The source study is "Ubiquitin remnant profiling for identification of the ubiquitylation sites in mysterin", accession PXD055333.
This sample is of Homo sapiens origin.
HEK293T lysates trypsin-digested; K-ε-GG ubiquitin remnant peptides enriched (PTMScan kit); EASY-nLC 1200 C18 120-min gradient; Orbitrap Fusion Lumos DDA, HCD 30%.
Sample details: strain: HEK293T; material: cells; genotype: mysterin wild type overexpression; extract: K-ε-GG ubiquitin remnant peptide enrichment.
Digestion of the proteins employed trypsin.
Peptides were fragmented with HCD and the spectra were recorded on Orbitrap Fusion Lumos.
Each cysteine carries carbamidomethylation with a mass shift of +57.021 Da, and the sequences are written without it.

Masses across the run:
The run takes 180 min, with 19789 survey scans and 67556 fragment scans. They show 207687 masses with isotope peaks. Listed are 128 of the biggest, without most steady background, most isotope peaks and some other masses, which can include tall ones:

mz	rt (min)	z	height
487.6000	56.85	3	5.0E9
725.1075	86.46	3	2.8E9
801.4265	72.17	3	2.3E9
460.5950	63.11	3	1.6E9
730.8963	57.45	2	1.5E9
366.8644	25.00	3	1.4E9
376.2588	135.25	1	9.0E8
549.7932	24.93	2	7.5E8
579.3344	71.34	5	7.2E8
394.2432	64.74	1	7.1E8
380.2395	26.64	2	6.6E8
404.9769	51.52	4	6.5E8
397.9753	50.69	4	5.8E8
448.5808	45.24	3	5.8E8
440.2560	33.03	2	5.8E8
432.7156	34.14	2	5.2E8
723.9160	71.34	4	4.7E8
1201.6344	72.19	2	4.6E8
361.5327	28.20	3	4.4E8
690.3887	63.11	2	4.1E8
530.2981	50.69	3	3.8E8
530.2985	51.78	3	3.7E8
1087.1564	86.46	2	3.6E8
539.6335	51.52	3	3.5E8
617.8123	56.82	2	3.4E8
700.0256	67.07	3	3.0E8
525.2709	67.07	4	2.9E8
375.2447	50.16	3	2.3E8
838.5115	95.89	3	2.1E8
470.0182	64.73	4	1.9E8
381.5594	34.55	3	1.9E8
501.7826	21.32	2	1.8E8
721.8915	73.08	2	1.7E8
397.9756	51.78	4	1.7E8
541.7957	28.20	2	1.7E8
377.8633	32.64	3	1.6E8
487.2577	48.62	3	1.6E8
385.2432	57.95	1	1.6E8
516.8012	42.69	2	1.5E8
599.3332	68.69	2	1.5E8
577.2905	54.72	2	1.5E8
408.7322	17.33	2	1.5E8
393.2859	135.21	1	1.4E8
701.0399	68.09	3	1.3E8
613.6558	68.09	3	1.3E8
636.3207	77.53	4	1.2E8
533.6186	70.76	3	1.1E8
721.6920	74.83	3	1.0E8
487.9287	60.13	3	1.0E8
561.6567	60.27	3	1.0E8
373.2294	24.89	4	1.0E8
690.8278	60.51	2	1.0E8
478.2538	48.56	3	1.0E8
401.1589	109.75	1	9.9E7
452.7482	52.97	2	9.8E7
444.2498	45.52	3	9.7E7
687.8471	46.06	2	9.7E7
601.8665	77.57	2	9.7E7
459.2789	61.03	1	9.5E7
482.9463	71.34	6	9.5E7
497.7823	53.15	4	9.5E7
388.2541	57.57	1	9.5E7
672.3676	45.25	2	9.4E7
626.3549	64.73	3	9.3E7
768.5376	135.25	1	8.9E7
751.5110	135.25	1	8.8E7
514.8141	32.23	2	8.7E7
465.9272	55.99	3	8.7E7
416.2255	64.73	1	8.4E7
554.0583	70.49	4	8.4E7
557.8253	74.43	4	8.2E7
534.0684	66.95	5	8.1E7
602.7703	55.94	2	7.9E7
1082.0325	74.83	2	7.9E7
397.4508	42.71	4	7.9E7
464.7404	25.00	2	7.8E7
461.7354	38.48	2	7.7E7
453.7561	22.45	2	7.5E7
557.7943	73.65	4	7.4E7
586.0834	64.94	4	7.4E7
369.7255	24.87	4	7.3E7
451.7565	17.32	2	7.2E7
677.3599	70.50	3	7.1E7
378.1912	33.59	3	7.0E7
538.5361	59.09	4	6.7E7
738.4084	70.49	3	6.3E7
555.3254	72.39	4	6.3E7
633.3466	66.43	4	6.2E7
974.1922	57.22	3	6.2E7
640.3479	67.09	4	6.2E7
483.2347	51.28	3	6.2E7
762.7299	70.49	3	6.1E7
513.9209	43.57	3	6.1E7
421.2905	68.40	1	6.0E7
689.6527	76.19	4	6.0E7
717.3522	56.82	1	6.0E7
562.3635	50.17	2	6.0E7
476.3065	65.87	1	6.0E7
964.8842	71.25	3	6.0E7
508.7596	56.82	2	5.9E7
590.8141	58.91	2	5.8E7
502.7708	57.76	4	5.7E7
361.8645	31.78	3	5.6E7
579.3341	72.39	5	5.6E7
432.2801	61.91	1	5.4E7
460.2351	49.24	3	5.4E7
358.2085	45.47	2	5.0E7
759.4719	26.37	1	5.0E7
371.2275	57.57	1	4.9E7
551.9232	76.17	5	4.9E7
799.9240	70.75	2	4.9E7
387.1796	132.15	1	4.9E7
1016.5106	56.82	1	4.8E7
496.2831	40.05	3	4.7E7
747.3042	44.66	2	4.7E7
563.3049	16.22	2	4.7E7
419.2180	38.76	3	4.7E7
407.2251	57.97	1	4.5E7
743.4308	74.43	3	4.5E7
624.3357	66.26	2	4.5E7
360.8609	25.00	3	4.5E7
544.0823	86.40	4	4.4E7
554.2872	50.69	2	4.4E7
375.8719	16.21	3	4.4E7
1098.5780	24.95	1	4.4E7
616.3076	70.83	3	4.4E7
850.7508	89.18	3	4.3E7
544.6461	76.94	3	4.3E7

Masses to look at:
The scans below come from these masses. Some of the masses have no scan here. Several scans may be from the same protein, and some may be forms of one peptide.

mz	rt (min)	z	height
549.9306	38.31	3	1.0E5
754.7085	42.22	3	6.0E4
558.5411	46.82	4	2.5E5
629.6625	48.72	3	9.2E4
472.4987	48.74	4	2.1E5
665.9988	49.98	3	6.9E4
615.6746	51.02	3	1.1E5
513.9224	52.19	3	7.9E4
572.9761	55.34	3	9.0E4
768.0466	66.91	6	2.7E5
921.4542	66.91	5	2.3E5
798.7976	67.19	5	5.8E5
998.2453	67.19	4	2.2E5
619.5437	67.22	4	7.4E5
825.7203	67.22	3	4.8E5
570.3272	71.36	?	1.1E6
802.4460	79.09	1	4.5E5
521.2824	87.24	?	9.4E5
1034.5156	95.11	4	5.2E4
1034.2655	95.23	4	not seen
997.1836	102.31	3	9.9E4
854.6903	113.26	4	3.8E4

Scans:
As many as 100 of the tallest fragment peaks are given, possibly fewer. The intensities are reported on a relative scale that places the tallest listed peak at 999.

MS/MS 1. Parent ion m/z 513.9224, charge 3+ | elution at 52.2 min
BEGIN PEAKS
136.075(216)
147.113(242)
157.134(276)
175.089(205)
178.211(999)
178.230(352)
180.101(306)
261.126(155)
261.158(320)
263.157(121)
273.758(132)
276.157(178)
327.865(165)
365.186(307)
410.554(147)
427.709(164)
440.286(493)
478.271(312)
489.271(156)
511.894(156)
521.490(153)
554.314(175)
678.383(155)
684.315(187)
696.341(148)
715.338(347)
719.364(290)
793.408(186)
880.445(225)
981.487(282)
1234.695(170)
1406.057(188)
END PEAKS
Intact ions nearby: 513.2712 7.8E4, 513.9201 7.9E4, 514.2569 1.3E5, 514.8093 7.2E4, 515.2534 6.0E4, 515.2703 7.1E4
Possible identities:
* MANK[+114.0429]TSDSLLSMK (confidence 99%)
Fragment matches: 147.113 y1, 175.089 a2, 261.126 y2-NH3, 365.186 y3, 478.271 y4, 678.383 y6, 696.341 y12-NH3++, 793.408 y7, 880.445 y8, 981.487 y9

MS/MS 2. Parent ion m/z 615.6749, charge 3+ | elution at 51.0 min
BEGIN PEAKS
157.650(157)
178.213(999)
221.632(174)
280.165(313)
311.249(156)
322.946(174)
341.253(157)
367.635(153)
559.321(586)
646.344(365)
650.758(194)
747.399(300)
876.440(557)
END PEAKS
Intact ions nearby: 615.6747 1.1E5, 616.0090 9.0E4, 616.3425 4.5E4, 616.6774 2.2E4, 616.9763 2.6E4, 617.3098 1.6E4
Possible identities:
* KVLDGK[+114.0429]TIETSPSLSR (confidence 65%)
* K[+114.0429]VLDGKTIETSPSLSR (confidence 25%)
Fragment matches for the leading candidate: 280.165 y5++, 341.253 b3, 559.321 y5, 646.344 y6, 747.399 y7, 876.440 y8

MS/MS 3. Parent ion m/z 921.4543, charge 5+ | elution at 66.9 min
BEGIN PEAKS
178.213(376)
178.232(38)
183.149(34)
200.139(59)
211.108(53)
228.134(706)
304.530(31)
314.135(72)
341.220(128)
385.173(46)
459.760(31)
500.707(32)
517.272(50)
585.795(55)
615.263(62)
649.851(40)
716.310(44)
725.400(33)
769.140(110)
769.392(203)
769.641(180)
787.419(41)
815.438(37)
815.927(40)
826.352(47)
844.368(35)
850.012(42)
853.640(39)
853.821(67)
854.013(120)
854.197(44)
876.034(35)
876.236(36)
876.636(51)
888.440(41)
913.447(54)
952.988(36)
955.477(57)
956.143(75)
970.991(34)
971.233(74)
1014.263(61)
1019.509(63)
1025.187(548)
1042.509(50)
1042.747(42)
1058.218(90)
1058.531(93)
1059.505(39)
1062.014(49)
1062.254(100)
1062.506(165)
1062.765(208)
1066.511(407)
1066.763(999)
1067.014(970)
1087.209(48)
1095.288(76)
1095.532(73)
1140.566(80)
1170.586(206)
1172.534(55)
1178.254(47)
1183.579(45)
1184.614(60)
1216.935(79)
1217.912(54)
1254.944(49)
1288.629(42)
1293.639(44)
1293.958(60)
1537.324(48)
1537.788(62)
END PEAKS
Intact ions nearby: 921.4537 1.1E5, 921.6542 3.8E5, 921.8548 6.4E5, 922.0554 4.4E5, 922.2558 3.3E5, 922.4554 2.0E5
Possible identities:
* LNIPDTATETQCSVPIQCTDKTDKQEALFKPQAK[+114.0429]DDINR (confidence 90%)
Fragment matches: 200.139 a2, 211.108 b2-NH3, 228.134 b2, 314.135 int(PDT), 341.220 b3, 385.173 int(PDTA), 517.272 y4, 585.795 y9++, 615.263 y5-NH3, 649.851 y10++, 815.438 y13++, 876.034 y37^5, 876.236 y37^5 isotope, 955.477 b9, 1025.187 y25+++, 1058.218 y26+++, 1087.209 y27+++, 1140.566 y28+++, 1170.586 y9, 1216.935 y30+++, 1293.639 y32+++

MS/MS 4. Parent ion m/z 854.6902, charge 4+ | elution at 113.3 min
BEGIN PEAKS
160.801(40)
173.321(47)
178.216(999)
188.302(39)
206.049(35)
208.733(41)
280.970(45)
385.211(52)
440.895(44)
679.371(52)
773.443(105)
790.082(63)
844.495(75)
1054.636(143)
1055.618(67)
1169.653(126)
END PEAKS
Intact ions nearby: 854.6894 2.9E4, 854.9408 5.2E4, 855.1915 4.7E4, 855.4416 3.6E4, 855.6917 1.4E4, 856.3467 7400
Possible identities:
* DNPGNFVK[+114.0429]TEETLFEIQGIDPIASAIQNLK (confidence 60%)
Fragment matches: 773.443 y7, 844.495 y8, 1054.636 y10, 1169.653 y11

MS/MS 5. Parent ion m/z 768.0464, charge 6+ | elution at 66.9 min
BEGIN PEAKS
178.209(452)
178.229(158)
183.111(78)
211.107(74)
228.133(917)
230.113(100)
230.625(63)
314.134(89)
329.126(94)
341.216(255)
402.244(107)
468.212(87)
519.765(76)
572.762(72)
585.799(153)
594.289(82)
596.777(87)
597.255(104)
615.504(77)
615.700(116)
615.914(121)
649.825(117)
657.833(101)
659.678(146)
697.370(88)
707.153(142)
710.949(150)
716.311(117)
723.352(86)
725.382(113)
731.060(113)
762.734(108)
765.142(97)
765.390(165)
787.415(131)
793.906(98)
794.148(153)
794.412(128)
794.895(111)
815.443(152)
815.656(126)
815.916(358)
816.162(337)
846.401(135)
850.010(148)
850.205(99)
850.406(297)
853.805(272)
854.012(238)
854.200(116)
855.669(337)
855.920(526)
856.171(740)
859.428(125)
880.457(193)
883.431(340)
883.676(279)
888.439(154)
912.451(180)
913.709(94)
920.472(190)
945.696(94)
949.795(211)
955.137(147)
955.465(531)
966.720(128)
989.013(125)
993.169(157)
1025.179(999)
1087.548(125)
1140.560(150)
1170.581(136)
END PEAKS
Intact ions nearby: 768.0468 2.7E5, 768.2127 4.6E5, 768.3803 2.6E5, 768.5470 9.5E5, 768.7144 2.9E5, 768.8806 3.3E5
Same neutral mass as scan 3, in a different charge state and at about the same time. Recurring here: scan 3's b2, b3, b9, y9, y9++, y13++, y25+++ and y28+++.
Possible identities:
* LNIPDTATETQCSVPIQCTDKTDKQEALFKPQAK[+114.0429]DDINR (confidence 90%)
Fragment matches: 211.107 b2-NH3, 228.133 b2, 314.134 int(PDT), 341.216 b3, 402.244 y3, 585.799 y9++, 725.382 b7, 815.443 y13++, 912.451 y22+++, 955.137 y23+++, 955.465 b9, 1025.179 y25+++, 1140.560 y28+++, 1170.581 y9

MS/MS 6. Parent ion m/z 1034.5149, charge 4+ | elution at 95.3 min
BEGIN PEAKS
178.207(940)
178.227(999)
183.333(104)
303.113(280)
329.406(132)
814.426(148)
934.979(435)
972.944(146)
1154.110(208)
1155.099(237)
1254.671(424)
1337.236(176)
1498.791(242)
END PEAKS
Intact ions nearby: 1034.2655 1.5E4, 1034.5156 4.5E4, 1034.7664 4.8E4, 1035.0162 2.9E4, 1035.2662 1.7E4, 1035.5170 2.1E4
Possible identities:
* AACLPPGDHNALYVNSFPLLDPSDAPFPSLDSPGK[+114.0429]AIR selected as M+1 (confidence 55%)
Fragment matches: 303.113 b3, 934.979 y17++, 1154.110 y21++, 1254.671 y11, 1498.791 y13

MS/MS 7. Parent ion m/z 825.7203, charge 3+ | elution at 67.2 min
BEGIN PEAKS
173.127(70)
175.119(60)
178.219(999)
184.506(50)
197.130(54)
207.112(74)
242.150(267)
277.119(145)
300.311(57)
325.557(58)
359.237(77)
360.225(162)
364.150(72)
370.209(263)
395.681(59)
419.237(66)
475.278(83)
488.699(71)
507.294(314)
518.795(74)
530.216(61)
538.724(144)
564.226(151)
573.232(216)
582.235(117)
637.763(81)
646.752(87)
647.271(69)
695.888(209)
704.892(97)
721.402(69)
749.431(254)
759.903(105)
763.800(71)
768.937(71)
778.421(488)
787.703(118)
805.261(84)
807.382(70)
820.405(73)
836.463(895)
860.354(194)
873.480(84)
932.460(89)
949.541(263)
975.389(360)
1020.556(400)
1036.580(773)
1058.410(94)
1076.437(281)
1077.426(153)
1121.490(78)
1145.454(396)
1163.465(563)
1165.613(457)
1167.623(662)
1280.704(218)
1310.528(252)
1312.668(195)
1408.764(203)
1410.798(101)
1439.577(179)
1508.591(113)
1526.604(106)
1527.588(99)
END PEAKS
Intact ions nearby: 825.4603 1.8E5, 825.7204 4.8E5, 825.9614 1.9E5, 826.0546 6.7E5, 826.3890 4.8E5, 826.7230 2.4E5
Possible identities:
* GLCRDEEDTSFESLSK[+114.0429]FNVK (confidence 99%)
Fragment matches: 277.119 int(FE), 360.225 y3, 364.150 int(SFE), 475.278 y7++, 507.294 y4, 518.795 y8++, 530.216 b9-NH3++, 538.724 b9++, 573.232 b10-H2O++, 582.235 b10++, 749.431 y5, 763.800 b13++, 836.463 y6, 860.354 b7, 949.541 y7, 975.389 b8, 1036.580 y8, 1058.410 b9-H2O, 1076.437 b9, 1145.454 b10-H2O, 1163.465 b10, 1165.613 y9, 1310.528 b11, 1439.577 b12, 1508.591 b13-H2O, 1526.604 b13

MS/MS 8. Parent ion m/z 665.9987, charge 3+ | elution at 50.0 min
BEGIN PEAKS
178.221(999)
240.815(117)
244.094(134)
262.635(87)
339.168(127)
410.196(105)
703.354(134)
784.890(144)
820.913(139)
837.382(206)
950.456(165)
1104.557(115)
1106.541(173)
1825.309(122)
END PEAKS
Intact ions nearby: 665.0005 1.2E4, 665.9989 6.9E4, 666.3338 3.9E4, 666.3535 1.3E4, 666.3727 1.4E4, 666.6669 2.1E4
Possible identities:
* ENLAYGK[+114.0429]GVLSGEECKK (confidence 90%)
Fragment matches: 244.094 b2, 339.168 b3-H2O, 410.196 b4-H2O, 703.354 y12++, 784.890 y13++, 837.382 y7, 950.456 y8, 1106.541 y10

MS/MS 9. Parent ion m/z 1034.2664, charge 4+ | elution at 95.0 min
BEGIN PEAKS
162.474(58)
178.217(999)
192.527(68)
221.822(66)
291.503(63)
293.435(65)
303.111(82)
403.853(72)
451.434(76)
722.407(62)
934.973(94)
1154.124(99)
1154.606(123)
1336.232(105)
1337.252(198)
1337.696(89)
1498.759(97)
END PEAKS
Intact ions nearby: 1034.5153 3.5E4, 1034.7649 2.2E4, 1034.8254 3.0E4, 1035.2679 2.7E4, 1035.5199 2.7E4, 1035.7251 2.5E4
Possible identities:
* AACLPPGDHNALYVNSFPLLDPSDAPFPSLDSPGK[+114.0429]AIR (confidence 60%)
Fragment matches: 303.111 b3, 934.973 y17++, 1154.124 y21++

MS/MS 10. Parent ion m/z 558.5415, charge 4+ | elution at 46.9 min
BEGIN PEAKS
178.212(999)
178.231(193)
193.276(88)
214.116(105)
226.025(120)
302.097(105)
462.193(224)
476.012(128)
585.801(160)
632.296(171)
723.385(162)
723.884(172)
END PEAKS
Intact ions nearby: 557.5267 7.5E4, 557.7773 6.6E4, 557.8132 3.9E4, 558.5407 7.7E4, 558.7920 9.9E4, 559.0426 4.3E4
Possible identities:
* TDKQEALFKPQAK[+114.0429]DDINR (confidence 45%)
* TDKQEALFK[+114.0429]PQAKDDINR (confidence 10%)
Fragment matches for the leading candidate: 585.801 y9++, 632.296 y5, 723.385 y11++, 723.884 y11++ isotope

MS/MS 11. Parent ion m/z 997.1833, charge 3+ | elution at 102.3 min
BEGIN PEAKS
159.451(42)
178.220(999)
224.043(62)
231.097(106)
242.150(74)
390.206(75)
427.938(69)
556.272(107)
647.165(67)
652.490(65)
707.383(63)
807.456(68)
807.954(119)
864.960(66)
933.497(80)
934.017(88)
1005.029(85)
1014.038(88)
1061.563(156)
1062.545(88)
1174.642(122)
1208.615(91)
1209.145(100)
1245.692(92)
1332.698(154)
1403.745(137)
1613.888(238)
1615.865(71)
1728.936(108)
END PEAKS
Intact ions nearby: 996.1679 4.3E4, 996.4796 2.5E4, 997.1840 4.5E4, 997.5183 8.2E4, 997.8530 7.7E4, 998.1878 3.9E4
Possible identities:
* TEETLFEIQGIDPIASAIQNLK[+114.0429]TTDK (confidence 90%)
Fragment matches: 231.097 b2, 242.150 int(IQ), 390.206 int(LFE), 556.272 b5-H2O, 807.456 y14++, 807.954 y14++ isotope, 864.960 y15++, 933.497 y7, 1005.029 y18-H2O++, 1014.038 y18++, 1061.563 y8, 1174.642 y9, 1245.692 y10, 1332.698 y11, 1403.745 y12, 1613.888 y14, 1728.936 y15

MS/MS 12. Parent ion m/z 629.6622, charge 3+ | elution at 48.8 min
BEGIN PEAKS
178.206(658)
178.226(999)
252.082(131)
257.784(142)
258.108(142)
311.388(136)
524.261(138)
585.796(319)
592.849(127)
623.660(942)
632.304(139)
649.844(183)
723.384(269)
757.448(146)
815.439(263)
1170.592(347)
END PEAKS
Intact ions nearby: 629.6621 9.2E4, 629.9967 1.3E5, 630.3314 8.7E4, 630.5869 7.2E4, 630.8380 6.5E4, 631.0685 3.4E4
Relative to scan 5, this peptide measures about 2716.27 Da lighter. The peaks in common include that scan's y9, y9++ and y13++.
Possible identities:
* QEALFKPQAK[+114.0429]DDINR (confidence 90%)
Fragment matches: 258.108 b2, 585.796 y9++, 623.660 precursor-H2O+++, 632.304 y5, 649.844 y10++, 723.384 y11++, 815.439 y13++, 1170.592 y9

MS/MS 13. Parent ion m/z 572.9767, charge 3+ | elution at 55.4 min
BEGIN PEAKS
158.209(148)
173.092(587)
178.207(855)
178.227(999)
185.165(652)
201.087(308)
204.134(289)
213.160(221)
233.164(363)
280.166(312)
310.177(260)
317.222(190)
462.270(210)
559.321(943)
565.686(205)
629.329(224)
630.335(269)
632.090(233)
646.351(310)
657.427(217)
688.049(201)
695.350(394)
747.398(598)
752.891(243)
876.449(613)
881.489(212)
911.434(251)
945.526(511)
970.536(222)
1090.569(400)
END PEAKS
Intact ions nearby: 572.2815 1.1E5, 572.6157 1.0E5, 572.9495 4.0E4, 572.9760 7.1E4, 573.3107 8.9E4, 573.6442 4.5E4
Possible identities:
* VLDGK[+114.0429]TIETSPSLSR (confidence 99%)
Fragment matches: 185.165 a2, 213.160 b2, 280.166 y5++, 310.177 b3-H2O, 462.270 y4, 559.321 y5, 629.329 y6-NH3, 646.351 y6, 747.398 y7, 752.891 y13++, 876.449 y8, 970.536 b8, 1090.569 y10

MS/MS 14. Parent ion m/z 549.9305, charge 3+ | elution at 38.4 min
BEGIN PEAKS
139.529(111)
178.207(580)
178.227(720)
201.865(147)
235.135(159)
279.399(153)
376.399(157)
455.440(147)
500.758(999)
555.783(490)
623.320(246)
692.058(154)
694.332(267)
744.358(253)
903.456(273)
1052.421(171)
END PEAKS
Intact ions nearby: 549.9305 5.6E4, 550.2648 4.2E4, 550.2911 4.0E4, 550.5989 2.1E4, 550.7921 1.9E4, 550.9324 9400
Possible identities: no reliable match

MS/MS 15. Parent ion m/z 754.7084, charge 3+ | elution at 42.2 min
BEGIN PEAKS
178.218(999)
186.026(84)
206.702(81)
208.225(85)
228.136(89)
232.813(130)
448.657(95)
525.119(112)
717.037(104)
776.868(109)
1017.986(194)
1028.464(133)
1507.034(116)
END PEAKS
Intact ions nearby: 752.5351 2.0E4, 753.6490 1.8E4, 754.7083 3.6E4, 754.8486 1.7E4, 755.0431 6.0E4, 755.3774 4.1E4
Possible identities:
* VQQLK[+114.0429]ETGHVSGPDGQNPEK (confidence 60%)
Fragment matches: 228.136 b2, 1017.986 y18++, 1028.464 y10

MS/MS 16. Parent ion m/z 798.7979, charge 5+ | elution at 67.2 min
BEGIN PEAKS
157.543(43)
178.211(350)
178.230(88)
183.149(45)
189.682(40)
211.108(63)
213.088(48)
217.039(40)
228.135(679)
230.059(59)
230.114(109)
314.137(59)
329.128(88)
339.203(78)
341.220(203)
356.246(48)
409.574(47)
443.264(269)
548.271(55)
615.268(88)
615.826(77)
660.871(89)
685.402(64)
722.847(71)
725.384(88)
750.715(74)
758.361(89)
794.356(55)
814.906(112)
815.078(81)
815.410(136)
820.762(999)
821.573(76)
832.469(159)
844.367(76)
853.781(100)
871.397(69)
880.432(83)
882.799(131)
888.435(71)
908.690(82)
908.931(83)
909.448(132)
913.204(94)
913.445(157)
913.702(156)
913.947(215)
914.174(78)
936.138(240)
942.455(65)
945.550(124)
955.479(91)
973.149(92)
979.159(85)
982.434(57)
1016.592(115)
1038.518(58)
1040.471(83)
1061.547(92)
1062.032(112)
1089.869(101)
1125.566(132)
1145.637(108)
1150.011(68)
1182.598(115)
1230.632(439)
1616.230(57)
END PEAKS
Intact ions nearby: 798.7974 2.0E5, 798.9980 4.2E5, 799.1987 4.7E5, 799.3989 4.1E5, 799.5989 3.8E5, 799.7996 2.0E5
Compared with scan 5, the neutral mass is about 613.28 Da lighter. Shared peaks include scan 5's b2, b3, b7 and b9. Shifted by that mass, divided by the ion's charge: that scan's y23+++ to 750.715 (y18+++ here), y25+++ to 820.762 (y20+++ here), y28+++ to 936.138 (y23+++ here).
Possible identities:
* LNIPDTATETQCSVPIQCTDKTDKQEALFK[+114.0429]PQAK (confidence 90%)
Fragment matches: 211.108 b2-NH3, 213.088 int(PD), 228.135 b2, 230.114 int(TQ), 314.137 int(PDT), 339.203 int(PIQ), 341.220 b3, 443.264 y4, 615.268 int(PDTATE), 685.402 y5, 725.384 b7, 750.715 y18+++, 820.762 y20+++, 832.469 y6, 853.781 y21+++, 882.799 y22+++, 936.138 y23+++, 945.550 y7, 955.479 b9, 1016.592 y8, 1038.518 b10-H2O, 1061.547 y17++, 1125.566 y18++, 1145.637 y9, 1230.632 y20++

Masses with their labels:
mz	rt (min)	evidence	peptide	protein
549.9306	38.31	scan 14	unassigned	-
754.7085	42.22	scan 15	VQQLK[+114.0429]ETGHVSGPDGQNPEK (uncertain)	FANCI, if the peptide is right
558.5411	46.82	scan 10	TDKQEALFKPQAK[+114.0429]DDINR (only a guess)	TANK, if the peptide is right
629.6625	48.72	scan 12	QEALFKPQAK[+114.0429]DDINR	TANK
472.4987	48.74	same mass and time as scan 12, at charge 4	QEALFKPQAK[+114.0429]DDINR	TANK
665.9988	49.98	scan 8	ENLAYGK[+114.0429]GVLSGEECKK	FANCI
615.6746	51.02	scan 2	KVLDGK[+114.0429]TIETSPSLSR (site uncertain)	FANCI
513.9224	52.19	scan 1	MANK[+114.0429]TSDSLLSMK	FANCI
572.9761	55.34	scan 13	VLDGK[+114.0429]TIETSPSLSR	FANCI
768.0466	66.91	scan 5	LNIPDTATETQCSVPIQCTDKTDKQEALFKPQAK[+114.0429]DDINR	TANK
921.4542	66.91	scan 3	LNIPDTATETQCSVPIQCTDKTDKQEALFKPQAK[+114.0429]DDINR	TANK
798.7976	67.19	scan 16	LNIPDTATETQCSVPIQCTDKTDKQEALFK[+114.0429]PQAK	TANK
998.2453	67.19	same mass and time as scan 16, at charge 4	LNIPDTATETQCSVPIQCTDKTDKQEALFK[+114.0429]PQAK	TANK
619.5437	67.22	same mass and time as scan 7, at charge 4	GLCRDEEDTSFESLSK[+114.0429]FNVK	TANK
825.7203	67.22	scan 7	GLCRDEEDTSFESLSK[+114.0429]FNVK	TANK
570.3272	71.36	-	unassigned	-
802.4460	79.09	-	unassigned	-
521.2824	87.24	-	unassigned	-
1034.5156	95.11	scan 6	AACLPPGDHNALYVNSFPLLDPSDAPFPSLDSPGK[+114.0429]AIR selected as M+1 (uncertain)	TANK, if the peptide is right
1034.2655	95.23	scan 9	AACLPPGDHNALYVNSFPLLDPSDAPFPSLDSPGK[+114.0429]AIR (uncertain)	TANK, if the peptide is right
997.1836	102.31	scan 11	TEETLFEIQGIDPIASAIQNLK[+114.0429]TTDK	TANK
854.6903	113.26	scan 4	DNPGNFVK[+114.0429]TEETLFEIQGIDPIASAIQNLK (uncertain)	TANK, if the peptide is right

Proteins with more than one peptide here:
- Scans 1, 2, 8 and 13: 4 peptides of Fanconi anemia group I protein (FANCI, Q9NVI1). These scans cover residues 142-158, 397-412 and 796-808 of its 1328 residues. Scan 15 may belong here too.
- Scans 3, 5, 7, 11, 12 and 16: 5 peptides of TRAF family member-associated NF-kappa-B activator (TANK, Q92844). These scans cover residues 166-204, 216-235 and 283-308 of its 425 residues. Scans 4, 6, 9 and 10 may belong here too.